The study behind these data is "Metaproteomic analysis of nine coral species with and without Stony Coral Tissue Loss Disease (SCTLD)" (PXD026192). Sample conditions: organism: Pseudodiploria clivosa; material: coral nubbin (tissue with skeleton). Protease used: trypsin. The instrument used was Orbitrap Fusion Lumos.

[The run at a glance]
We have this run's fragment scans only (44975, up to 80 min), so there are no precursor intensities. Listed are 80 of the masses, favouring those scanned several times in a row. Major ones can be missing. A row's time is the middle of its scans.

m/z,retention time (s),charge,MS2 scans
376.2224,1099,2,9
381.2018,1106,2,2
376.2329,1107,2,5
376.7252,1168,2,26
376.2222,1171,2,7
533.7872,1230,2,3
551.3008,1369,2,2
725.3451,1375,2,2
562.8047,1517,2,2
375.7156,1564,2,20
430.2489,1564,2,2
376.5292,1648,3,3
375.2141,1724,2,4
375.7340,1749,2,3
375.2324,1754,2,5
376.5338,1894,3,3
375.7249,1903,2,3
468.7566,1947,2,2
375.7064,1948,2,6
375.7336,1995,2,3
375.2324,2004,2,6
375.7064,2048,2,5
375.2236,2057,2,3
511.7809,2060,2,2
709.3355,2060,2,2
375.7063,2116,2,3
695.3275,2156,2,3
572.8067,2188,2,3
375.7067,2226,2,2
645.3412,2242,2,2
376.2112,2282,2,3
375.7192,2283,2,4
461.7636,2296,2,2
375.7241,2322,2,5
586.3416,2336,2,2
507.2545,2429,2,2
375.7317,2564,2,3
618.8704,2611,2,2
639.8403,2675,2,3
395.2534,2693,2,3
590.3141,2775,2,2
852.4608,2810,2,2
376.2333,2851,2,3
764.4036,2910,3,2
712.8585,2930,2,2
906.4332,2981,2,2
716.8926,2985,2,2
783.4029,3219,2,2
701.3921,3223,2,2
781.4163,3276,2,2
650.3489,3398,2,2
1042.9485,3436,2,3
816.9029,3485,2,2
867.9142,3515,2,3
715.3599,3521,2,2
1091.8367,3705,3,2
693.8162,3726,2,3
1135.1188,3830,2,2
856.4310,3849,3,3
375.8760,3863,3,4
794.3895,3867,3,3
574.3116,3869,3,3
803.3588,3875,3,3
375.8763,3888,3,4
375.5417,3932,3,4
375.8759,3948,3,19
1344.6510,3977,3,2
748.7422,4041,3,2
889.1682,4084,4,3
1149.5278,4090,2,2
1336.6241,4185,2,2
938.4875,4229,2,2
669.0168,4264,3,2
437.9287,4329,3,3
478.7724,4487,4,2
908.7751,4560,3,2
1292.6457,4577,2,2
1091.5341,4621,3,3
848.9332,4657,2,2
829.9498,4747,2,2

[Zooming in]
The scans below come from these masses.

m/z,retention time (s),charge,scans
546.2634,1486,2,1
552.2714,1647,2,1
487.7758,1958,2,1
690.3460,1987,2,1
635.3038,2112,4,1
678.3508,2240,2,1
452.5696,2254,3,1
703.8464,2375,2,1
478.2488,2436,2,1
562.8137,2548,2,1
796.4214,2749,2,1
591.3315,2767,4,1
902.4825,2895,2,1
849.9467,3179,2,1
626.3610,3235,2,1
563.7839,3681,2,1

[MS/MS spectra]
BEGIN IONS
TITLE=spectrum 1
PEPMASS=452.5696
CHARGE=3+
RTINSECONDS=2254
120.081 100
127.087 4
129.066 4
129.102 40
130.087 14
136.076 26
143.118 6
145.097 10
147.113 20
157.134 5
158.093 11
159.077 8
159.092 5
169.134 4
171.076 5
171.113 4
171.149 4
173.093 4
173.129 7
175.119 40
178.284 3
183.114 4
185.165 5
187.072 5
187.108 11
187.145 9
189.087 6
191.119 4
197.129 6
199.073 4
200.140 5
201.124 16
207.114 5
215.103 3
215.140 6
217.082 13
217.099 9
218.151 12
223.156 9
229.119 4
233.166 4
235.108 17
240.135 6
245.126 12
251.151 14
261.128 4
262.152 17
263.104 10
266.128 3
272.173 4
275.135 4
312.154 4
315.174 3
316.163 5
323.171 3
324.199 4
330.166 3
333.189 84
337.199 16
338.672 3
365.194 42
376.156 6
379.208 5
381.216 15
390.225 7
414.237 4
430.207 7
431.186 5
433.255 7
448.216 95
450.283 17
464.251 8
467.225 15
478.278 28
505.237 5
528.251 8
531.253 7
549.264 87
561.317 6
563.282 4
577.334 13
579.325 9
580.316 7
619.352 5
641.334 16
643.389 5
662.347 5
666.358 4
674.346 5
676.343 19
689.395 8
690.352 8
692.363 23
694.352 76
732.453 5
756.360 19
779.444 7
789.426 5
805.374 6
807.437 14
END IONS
Shortlist:
#1 GGLHITDITN(+0.98)ASR, 99%
Ion assignments: 448.216 y4, 549.264 y5, 333.189 y3, 694.352 b7, 365.194 b4, 175.119 y1, 478.278 b5, 676.343 b7-H2O, 450.283 a5, 262.152 y2, 337.199 a4, 201.124 internal-DI-CO, 467.225 internal-HITD, 251.151 internal-LH, 807.437 b8, 217.082 internal-TD, 245.126 y2-NH3, 158.093 y1-NH3, 223.156 internal-LH-CO, 579.325 b6, 187.145 internal-IT-CO, 159.077 internal-AS, 430.207 y4-H2O, 531.253 y5-H2O, 779.444 a8, 143.118 internal-GL-CO, 215.140 internal-IT, 197.129 internal-IT-H2O, 189.087 internal-TD-CO, 561.317 b6-H2O, 316.163 y3-NH3, 789.426 b8-H2O, 431.186 y4-NH3, 187.072 internal-N(+0.98)A, 662.347 y6, 200.140 a3, 275.135 y5^2+, 312.154 internal-ITD-H2O, 229.119 internal-DI, 171.113 internal-GL, 199.073 internal-TD-H2O, 666.358 a7, 266.128 y5-H2O^2+, 330.166 internal-ITD, 315.174 y3-H2O, 338.672 b7-H2O^2+

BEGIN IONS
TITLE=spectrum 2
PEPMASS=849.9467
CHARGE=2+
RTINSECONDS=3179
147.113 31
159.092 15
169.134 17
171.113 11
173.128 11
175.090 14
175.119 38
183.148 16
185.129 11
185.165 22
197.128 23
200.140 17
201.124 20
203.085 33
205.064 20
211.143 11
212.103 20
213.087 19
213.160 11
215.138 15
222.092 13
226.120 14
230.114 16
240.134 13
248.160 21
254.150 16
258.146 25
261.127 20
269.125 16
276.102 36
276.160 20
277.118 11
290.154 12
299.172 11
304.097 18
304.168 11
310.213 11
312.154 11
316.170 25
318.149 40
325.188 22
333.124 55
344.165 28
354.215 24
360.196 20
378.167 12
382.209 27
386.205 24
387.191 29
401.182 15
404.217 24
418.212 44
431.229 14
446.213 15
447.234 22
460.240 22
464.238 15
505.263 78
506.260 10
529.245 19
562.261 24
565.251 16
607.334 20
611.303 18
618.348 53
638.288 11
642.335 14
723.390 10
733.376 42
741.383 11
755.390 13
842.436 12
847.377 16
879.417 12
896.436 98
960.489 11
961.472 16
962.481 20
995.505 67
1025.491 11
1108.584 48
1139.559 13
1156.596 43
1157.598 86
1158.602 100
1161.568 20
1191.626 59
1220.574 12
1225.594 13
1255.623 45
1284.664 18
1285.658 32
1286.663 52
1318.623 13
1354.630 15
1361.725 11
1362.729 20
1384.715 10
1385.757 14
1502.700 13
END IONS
Shortlist:
#1 AMLVGAPVIGLN(+0.98)DSGGAR, 85%
Ion assignments: 1156.596 y12, 175.119 y1, 203.085 b2, 316.170 b3, 562.261 y6, 447.234 y5, 360.196 y4, 1284.664 y14, 847.377 y9, 175.090 a2, 1139.559 y12-NH3, 960.489 y10

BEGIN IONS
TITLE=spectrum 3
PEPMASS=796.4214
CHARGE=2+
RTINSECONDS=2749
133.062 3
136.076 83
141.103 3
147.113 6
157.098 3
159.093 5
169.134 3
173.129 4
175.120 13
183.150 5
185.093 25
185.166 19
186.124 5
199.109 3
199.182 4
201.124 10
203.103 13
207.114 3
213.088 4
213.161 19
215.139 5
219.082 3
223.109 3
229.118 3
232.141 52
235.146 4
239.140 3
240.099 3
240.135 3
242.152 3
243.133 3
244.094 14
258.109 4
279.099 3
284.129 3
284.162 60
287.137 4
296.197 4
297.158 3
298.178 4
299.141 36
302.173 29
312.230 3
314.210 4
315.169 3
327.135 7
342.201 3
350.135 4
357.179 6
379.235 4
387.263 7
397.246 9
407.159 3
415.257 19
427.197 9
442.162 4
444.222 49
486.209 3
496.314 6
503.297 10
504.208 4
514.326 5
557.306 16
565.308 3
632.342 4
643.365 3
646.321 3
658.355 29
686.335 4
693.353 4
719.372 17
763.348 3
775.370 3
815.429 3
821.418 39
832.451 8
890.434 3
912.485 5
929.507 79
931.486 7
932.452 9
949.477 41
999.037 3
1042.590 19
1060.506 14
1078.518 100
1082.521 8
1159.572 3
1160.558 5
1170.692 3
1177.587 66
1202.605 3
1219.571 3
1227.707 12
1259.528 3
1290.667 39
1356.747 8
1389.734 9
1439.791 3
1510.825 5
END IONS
Shortlist:
#1 TTVLVEQYTLPDGR, 99%
Ion assignments: 1078.518 y9, 136.076 imm. Y, 1177.587 y10, 284.162 b3-H2O, 232.141 y2, 444.222 y4, 949.477 y8, 821.418 y7, 1290.667 y11, 658.355 y6, 302.173 b3, 185.093 b2-H2O, 415.257 b4, 213.161 internal-VL, 185.166 internal-VL-CO, 557.306 y5, 1060.506 y9-H2O, 175.120 y1, 203.103 b2, 201.124 internal-TV, 932.452 y8-NH3, 397.246 b4-H2O, 1389.734 y12, 427.197 y4-NH3, 387.263 a4, 357.179 internal-VEQ, 496.314 b5-H2O, 1160.558 y10-NH3, 215.139 internal-TL, 514.326 b5, 173.129 internal-TV-CO, 296.197 internal-TVL-H2O, 258.109 internal-EQ, 213.088 internal-PD, 314.210 internal-TVL, 1159.572 y10-H2O, 643.365 b6, 312.230 internal-VLV, 229.118 internal-VE, 342.201 internal-LVE, 240.099 internal-EQ-H2O

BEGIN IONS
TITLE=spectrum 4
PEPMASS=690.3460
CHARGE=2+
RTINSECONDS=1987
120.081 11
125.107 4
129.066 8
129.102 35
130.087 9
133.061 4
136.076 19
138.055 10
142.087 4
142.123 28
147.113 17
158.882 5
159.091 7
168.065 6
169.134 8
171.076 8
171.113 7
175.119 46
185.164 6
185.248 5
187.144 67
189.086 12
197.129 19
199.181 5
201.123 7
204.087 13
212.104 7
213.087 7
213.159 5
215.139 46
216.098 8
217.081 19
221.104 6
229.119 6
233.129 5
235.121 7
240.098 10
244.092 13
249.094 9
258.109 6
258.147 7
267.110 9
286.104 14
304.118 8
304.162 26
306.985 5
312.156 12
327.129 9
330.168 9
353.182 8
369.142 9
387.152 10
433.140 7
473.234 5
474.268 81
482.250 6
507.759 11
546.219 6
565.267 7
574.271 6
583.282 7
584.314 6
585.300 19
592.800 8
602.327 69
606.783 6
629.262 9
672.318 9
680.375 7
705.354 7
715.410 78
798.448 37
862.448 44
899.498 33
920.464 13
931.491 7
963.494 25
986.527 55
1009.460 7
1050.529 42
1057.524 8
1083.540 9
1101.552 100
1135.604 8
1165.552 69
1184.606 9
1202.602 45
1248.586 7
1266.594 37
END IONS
Shortlist:
#1 ITDSTM(+15.99)LQGIER, 99%
Ion assignments: 1101.552 y10-CH4SO, 474.268 y4, 715.410 y6, 602.327 y5, 1165.552 y10, 187.144 a2, 986.527 y9-CH4SO, 215.139 b2, 175.119 y1, 1202.602 y11-CH4SO, 862.448 y7, 1050.529 y9, 1266.594 y11, 798.448 y7-CH4SO, 899.498 y8-CH4SO, 304.162 y2, 963.494 y8, 585.300 y5-NH3, 197.129 b2-H2O, 217.081 internal-TD, 312.156 b3-H2O, 189.086 internal-ST, 330.168 b3, 171.076 internal-ST-H2O, 1248.586 y11-H2O, 171.113 internal-GI, 583.282 y10^2+, 574.271 y10-H2O^2+, 482.250 y8^2+, 584.314 y5-H2O

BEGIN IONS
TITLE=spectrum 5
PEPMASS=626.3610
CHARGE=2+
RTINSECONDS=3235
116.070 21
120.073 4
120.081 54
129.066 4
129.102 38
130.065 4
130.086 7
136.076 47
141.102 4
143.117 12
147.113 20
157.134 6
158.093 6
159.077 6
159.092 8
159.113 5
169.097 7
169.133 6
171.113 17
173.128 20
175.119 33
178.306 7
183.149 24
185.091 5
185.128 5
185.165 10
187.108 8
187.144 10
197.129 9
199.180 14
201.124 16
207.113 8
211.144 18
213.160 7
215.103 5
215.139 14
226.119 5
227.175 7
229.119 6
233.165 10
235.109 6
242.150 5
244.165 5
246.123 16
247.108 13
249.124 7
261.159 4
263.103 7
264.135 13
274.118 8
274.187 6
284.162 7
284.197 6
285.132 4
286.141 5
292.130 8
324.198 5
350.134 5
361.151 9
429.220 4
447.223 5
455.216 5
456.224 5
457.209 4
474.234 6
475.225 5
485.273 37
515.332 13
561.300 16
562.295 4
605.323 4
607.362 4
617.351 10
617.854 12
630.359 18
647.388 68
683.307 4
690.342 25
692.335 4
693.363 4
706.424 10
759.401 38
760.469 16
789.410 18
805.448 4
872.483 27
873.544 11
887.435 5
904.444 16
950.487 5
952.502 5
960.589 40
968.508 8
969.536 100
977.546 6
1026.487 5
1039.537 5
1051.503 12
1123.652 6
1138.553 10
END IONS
Shortlist:
#1 QYSLLPIYVR, 99%
Ion assignments: 647.388 y5, 136.076 imm. Y, 960.589 y8, 175.119 y1, 630.359 y5-NH3, 760.469 y6, 264.135 a2, 617.854 precursor-H2O^2+ 13C, 617.351 precursor-H2O^2+, 361.151 b3-H2O, 292.130 b2, 274.118 b2-H2O, 474.234 b4-H2O, 1123.652 y9, 274.187 y2, 158.093 y1-NH3, 324.198 y5^2+

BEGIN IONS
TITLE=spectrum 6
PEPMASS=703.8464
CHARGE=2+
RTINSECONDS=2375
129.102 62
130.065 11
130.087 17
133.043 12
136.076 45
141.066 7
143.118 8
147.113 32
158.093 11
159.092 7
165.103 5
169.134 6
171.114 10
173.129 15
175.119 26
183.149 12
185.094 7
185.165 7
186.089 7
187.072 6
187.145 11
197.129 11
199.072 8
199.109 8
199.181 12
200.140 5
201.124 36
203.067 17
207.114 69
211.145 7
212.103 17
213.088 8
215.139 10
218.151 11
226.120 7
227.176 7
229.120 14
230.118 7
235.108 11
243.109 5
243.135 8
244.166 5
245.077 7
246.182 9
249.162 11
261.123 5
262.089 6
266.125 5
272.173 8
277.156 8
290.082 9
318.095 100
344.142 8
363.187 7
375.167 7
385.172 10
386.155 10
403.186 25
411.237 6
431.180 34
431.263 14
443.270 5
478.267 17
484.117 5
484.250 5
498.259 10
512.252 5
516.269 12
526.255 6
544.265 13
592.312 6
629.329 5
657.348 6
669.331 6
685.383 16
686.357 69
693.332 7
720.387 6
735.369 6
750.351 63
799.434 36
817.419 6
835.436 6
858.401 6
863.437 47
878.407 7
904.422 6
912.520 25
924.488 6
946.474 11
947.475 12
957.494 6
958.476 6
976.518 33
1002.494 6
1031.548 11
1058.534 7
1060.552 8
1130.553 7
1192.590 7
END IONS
Shortlist:
#1 SDN(+0.98)ILLGM(+15.99)DGQVK, 99%
Ion assignments: 318.095 b3, 750.351 y7, 129.102 y1-H2O, 863.437 y8, 799.434 y8-CH4SO, 431.180 b4, 976.518 y9, 147.113 y1, 403.186 a4, 912.520 y9-CH4SO, 203.067 b2, 130.087 y1-NH3, 431.263 y4, 544.265 b5, 516.269 a5, 246.182 y2, 693.332 y6, 526.255 b5-H2O, 657.348 b6, 629.329 y6-CH4SO

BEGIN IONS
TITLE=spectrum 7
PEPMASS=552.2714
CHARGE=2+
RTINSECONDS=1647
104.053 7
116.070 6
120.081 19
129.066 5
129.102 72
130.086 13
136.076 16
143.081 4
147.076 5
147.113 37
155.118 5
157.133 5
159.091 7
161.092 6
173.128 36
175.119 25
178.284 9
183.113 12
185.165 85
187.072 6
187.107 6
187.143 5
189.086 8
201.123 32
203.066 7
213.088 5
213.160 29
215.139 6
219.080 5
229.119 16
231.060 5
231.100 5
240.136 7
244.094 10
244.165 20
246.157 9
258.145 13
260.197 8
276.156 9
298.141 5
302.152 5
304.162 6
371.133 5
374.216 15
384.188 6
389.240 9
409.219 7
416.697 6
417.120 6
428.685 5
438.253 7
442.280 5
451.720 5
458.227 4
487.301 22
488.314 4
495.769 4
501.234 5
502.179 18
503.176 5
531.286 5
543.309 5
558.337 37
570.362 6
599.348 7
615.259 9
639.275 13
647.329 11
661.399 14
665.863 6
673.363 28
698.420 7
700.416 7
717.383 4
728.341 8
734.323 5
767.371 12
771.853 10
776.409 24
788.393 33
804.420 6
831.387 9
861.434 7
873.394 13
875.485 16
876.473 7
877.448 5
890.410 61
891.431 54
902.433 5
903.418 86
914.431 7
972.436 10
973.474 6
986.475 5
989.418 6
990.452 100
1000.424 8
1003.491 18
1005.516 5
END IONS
Shortlist:
#1 LSDDDALQAR, 99%
Ion assignments: 990.452 y9, 903.418 y8, 558.337 y5, 173.128 a2, 788.393 y7, 201.123 b2, 673.363 y6, 175.119 y1, 487.301 y4, 374.216 y3, 183.113 b2-H2O, 972.436 y9-H2O, 246.157 y2, 298.141 b3-H2O

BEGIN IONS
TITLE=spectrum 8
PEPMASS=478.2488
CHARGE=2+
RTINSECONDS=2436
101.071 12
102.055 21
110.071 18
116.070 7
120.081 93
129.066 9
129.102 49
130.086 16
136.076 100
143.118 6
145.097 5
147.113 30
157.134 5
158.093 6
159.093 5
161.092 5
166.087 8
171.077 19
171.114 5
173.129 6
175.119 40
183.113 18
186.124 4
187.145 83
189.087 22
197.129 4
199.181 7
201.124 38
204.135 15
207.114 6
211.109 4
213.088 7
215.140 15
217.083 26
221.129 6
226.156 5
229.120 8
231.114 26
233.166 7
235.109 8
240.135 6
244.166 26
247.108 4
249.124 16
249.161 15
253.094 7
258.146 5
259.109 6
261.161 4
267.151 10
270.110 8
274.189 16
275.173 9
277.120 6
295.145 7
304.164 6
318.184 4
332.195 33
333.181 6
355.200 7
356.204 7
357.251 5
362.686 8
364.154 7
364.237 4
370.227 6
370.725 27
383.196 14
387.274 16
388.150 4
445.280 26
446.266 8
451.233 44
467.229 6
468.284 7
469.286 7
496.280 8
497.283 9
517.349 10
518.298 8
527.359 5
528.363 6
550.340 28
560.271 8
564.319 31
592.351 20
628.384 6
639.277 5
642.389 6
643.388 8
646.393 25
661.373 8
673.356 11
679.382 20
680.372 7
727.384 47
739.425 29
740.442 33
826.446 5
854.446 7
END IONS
Shortlist:
#1 TDFFIGAGK, 99%
Ion assignments: 120.081 imm. F, 129.102 y1-H2O, 332.195 y4, 147.113 y1, 739.425 y7, 217.083 b2, 445.280 y5, 189.087 a2, 592.351 y6, 130.086 y1-NH3, 204.135 y2, 275.173 y3, 854.446 y8, 364.154 b3, 258.146 y3-NH3, 318.184 internal-FIG, 186.124 y2-H2O

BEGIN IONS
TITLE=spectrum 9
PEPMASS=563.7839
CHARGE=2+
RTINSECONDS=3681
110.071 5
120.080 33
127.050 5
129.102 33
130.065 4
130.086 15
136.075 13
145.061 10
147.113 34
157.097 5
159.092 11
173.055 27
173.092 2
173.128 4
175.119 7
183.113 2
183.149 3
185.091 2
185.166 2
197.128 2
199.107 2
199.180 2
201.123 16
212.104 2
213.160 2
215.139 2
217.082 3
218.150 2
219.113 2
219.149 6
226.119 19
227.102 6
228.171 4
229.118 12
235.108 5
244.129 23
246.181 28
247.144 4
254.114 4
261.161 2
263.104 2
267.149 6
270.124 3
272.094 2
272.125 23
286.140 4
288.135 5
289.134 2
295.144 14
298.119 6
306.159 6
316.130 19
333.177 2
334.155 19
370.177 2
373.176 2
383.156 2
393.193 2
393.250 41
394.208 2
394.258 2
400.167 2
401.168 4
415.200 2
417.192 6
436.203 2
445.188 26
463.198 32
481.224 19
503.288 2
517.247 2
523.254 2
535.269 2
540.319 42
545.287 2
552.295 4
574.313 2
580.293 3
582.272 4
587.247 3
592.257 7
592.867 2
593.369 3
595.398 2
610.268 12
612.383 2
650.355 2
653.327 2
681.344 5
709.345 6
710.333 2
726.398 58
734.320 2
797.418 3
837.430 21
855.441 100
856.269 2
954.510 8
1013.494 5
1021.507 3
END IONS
Shortlist:
#1 DGVEWFFVK, 99%
Ion assignments: 855.441 y6, 726.398 y5, 540.319 y4, 393.250 y3, 147.113 y1, 129.102 y1-H2O, 120.080 imm. F, 463.198 internal-EWF, 246.181 y2, 173.055 b2, 445.188 internal-EWF-H2O, 244.129 a3, 272.125 b3, 837.430 y6-H2O, 481.224 internal-WFF, 316.130 internal-EW, 334.155 internal-WF, 201.123 internal-VE-CO, 130.086 y1-NH3, 295.144 internal-FF, 229.118 internal-VE, 610.268 internal-EWFF, 159.092 imm. W, 145.061 a2, 954.510 y7, 306.159 internal-WF-CO, 219.149 internal-FV-CO, 267.149 internal-FF-CO, 298.119 internal-EW-H2O, 157.097 internal-GV, 288.135 internal-EW-CO, 254.114 b3-H2O, 247.144 internal-FV, 401.168 b4, 228.171 y2-H2O, 286.140 internal-GVE, 580.293 internal-WFFV, 587.247 b5, 415.200 internal-VEW, 734.320 b6, 383.156 b4-H2O

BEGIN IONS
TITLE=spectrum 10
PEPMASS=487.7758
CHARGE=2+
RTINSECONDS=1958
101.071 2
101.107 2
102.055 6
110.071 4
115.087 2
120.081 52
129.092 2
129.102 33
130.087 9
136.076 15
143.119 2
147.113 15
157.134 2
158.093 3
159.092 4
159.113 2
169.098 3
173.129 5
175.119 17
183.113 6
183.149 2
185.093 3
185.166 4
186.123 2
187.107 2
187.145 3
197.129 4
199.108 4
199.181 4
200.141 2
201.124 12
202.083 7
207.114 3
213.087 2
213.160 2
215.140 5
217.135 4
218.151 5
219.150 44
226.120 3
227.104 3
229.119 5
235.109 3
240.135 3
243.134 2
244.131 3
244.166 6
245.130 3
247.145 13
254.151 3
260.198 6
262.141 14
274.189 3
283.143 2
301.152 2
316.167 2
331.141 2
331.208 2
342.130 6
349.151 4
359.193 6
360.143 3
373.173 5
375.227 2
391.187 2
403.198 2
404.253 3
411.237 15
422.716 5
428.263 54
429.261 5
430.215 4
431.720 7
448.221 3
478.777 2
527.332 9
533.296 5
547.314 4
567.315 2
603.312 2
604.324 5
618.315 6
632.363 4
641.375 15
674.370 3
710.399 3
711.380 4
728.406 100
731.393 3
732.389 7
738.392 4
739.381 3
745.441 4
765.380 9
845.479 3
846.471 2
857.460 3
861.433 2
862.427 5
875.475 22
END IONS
Shortlist:
#1 VFSNVPGVR, 99%
Ion assignments: 728.406 y7, 428.263 y4, 120.081 imm. F, 219.150 a2, 875.475 y8, 175.119 y1, 641.375 y6, 411.237 y4-NH3, 247.145 b2, 527.332 y5, 202.083 internal-SN, 349.151 internal-FSN, 711.380 y7-NH3, 197.129 internal-VP, 207.114 internal-FS-CO, 274.189 y2, 448.221 b4, 857.460 y8-H2O, 235.109 internal-FS, 710.399 y7-H2O, 158.093 y1-NH3, 254.151 internal-VPG, 301.152 internal-SNV, 331.208 y3, 331.141 internal-FSN-H2O, 283.143 internal-SNV-H2O, 316.167 b3-H2O

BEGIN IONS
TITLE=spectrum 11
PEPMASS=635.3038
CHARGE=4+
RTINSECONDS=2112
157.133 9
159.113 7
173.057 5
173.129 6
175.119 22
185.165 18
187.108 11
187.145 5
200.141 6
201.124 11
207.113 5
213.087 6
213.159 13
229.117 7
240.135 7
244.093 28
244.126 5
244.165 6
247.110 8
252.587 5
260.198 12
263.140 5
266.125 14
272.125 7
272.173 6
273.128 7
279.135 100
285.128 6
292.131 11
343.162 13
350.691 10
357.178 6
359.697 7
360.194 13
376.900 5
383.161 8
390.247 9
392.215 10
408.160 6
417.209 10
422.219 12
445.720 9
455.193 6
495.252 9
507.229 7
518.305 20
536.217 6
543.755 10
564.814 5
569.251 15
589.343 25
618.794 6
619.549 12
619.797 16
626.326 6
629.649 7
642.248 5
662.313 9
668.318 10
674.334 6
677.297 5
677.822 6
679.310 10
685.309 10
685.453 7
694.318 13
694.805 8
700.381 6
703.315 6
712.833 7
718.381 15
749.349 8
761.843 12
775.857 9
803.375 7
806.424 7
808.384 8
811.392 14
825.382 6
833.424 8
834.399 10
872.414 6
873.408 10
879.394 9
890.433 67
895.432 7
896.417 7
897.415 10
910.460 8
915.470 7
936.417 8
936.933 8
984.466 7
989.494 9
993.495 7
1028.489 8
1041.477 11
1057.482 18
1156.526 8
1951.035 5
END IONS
Shortlist:
#1 HQGVM(+15.99)VGMGQKDTYVGDEAQSKR as its M+1 isotope, 98%
Ion assignments: 890.433 y8, 589.343 y5, 175.119 y1, 518.305 y4, 569.251 b5, 718.381 y6, 266.125 b2, 422.219 b4, 1041.477 b10, 668.318 b6, 350.691 y6-H2O^2+, 873.408 y8-NH3, 417.209 y7^2+, 495.252 y9^2+, 390.247 y3, 445.720 y8^2+, 989.494 y9, 833.424 y7, 240.135 y6^3+, 272.125 internal-VGD, 359.697 y6^2+, 618.794 y11-NH3^2+, 872.414 y8-H2O, 700.381 y6-H2O, 285.128 b5^2+

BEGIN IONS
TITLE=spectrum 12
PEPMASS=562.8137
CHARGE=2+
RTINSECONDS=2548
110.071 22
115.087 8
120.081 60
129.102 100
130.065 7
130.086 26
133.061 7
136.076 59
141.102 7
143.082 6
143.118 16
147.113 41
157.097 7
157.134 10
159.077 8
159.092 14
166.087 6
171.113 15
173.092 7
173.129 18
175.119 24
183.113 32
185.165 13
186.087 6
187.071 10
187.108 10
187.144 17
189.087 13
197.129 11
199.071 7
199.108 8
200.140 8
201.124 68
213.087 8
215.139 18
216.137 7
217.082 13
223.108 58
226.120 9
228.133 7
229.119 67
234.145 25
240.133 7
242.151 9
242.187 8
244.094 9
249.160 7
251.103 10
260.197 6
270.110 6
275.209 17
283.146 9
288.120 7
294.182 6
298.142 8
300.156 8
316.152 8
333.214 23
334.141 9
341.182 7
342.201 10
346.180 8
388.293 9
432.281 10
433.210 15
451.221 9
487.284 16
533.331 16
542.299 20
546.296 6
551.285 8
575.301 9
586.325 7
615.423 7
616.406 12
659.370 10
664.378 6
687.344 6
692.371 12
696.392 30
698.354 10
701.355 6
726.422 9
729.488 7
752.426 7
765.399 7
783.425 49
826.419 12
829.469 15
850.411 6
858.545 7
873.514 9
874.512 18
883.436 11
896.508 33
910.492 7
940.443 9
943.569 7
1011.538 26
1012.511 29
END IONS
Shortlist:
#1 LN(+0.98)LSYTVVSK, 99%
Ion assignments: 129.102 y1-H2O, 201.124 a2, 229.119 b2, 136.076 imm. Y, 783.425 y7, 147.113 y1, 896.508 y8, 696.392 y6, 130.086 y1-NH3, 1011.538 y9, 234.145 y2, 333.214 y3, 533.331 y5, 342.201 b3, 432.281 y4, 451.221 internal-SYTV, 298.142 internal-N(+0.98)LS-H2O, 316.152 internal-N(+0.98)LS, 216.137 y2-H2O

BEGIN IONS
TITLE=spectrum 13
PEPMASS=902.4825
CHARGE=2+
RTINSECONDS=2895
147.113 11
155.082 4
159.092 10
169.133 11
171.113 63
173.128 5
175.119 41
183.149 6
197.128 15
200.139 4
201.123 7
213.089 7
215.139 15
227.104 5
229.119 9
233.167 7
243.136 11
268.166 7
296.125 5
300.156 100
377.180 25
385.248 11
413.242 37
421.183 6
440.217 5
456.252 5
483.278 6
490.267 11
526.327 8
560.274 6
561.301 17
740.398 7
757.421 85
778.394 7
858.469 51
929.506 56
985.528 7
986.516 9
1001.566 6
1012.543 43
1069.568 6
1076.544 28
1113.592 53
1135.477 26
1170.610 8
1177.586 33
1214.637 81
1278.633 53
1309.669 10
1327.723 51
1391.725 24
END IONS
Shortlist:
#1 AVEILTTMSTPVALSDR, 99%
Ion assignments: 300.156 b3, 757.421 y7, 171.113 b2, 1278.633 y12, 858.469 y8, 175.119 y1, 413.242 b4, 1177.586 y11, 1076.544 y10, 377.180 y3, 1391.725 y13, 561.301 y5, 197.128 internal-PV, 215.139 internal-LT, 243.136 internal-EI, 385.248 a4, 169.133 internal-PV-CO, 490.267 y4, 229.119 internal-VE, 526.327 b5, 740.398 y7-NH3, 201.123 internal-LS, 268.166 internal-PVA, 173.128 internal-LS-CO

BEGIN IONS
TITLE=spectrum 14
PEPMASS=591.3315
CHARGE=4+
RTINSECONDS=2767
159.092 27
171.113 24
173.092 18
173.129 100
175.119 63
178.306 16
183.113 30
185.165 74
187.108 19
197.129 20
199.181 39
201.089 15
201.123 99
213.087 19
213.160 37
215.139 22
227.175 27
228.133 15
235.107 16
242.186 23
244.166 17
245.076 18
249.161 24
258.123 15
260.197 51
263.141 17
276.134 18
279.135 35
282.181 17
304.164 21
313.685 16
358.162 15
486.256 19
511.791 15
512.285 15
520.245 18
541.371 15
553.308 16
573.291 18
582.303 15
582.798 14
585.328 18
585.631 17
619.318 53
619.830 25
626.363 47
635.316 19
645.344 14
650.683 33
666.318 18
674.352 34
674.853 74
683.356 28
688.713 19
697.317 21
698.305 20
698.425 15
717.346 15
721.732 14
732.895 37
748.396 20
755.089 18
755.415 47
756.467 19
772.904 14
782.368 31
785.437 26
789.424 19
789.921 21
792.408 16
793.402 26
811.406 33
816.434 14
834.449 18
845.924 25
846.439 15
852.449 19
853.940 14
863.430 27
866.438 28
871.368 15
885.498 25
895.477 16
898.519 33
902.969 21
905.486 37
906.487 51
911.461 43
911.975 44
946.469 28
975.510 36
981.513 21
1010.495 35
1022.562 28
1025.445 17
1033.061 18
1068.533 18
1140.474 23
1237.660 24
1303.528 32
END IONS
Shortlist:
#1 VTVLKDELVQSQHEQSPAIIK, 99%
Ion assignments: 173.129 a2, 201.123 b2, 674.853 y12-NH3^2+, 260.197 y2, 911.461 b16^2+, 732.895 y13^2+, 975.510 y17^2+, 674.352 y12-H2O^2+, 898.519 b8, 650.683 y17^3+, 183.113 b2-H2O, 1022.562 y9, 683.356 y12^2+, 785.437 b7, 885.498 y8, 1237.660 y11, 242.186 y2-H2O, 902.969 b16-NH3^2+, 789.921 y14^2+ 13C, 756.467 y7, 486.256 internal-LKDE, 789.424 y14^2+, 755.089 y20^3+, 282.181 b3-H2O, 358.162 internal-DEL, 541.371 b5, 511.791 y9^2+

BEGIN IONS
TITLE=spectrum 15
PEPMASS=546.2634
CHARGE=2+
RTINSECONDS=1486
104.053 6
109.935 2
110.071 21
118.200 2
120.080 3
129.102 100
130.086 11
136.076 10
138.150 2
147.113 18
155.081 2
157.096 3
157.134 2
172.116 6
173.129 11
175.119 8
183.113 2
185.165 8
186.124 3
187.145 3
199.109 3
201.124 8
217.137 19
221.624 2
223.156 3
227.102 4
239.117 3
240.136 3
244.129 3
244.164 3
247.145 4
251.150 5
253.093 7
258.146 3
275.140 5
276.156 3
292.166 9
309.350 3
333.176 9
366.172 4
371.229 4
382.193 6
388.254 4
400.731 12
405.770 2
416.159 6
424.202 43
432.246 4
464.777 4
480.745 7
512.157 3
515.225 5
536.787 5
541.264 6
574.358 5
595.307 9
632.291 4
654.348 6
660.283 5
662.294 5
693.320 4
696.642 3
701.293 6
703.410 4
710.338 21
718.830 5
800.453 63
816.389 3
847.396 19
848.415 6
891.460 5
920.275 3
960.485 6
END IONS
Shortlist:
#1 MLHDYVGEK, 99%
Ion assignments: 129.102 y1-H2O, 424.202 y7^2+, 710.338 y6, 110.071 imm. H, 217.137 a2, 847.396 y7, 147.113 y1, 130.086 y1-NH3, 136.076 imm. Y, 333.176 y3, 595.307 y5, 480.745 y8^2+, 382.193 b3, 960.485 y8, 104.053 imm. M, 416.159 internal-HDY, 660.283 b5, 515.225 internal-HDYV, 432.246 y4, 632.291 a5, 258.146 y2-H2O, 276.156 y2

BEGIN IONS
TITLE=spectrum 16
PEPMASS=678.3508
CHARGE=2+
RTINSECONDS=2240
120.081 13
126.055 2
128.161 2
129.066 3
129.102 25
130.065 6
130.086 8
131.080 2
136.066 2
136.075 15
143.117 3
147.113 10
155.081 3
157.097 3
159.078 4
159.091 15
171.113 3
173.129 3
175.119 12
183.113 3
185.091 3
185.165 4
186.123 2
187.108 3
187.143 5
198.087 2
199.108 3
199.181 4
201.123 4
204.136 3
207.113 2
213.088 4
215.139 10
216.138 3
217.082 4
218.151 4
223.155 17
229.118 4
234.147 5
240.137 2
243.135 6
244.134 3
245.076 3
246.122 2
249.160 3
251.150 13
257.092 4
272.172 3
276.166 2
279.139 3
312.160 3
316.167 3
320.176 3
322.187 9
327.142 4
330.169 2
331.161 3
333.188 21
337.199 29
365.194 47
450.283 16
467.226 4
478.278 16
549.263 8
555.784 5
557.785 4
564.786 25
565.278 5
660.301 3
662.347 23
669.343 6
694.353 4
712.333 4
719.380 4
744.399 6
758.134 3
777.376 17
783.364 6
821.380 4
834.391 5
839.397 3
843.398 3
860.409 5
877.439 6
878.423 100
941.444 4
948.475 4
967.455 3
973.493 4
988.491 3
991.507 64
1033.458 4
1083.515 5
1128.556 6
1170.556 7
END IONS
The same neutral mass as scan 1, at another charge and at about the same time. The peaks in common include scan 1's b4, b5, b7, y1, y3, y5 and y6.
Shortlist:
#1 GGLHITDITN(+0.98)ASR, 98%
Ion assignments: 878.423 y8, 991.507 y9, 365.194 b4, 337.199 a4, 564.786 y10^2+, 662.347 y6, 333.188 y3, 777.376 y7, 223.155 internal-LH-CO, 478.278 b5, 450.283 a5, 251.150 internal-LH, 175.119 y1, 215.139 internal-IT, 549.263 y5, 1128.556 y10, 669.343 precursor-H2O^2+, 555.784 y10-H2O^2+, 860.409 y8-H2O, 187.143 internal-IT-CO, 217.082 internal-TD, 159.078 internal-AS, 201.123 internal-DI-CO, 973.493 y9-H2O, 229.118 internal-DI, 467.226 internal-HITD, 694.353 b7, 171.113 internal-GL, 143.117 internal-GL-CO, 330.169 internal-ITD

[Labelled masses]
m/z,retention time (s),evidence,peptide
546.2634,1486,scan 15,MLHDYVGEK
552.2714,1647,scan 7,LSDDDALQAR
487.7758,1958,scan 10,VFSNVPGVR
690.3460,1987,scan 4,ITDSTM(+15.99)LQGIER
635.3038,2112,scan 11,HQGVM(+15.99)VGMGQKDTYVGDEAQSKR as its M+1 isotope
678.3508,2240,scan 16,GGLHITDITN(+0.98)ASR
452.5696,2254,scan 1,GGLHITDITN(+0.98)ASR
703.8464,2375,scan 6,SDN(+0.98)ILLGM(+15.99)DGQVK
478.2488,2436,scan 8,TDFFIGAGK
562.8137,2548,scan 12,LN(+0.98)LSYTVVSK
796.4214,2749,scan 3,TTVLVEQYTLPDGR
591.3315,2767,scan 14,VTVLKDELVQSQHEQSPAIIK
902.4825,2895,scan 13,AVEILTTMSTPVALSDR
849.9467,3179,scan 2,AMLVGAPVIGLN(+0.98)DSGGAR
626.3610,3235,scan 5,QYSLLPIYVR
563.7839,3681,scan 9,DGVEWFFVK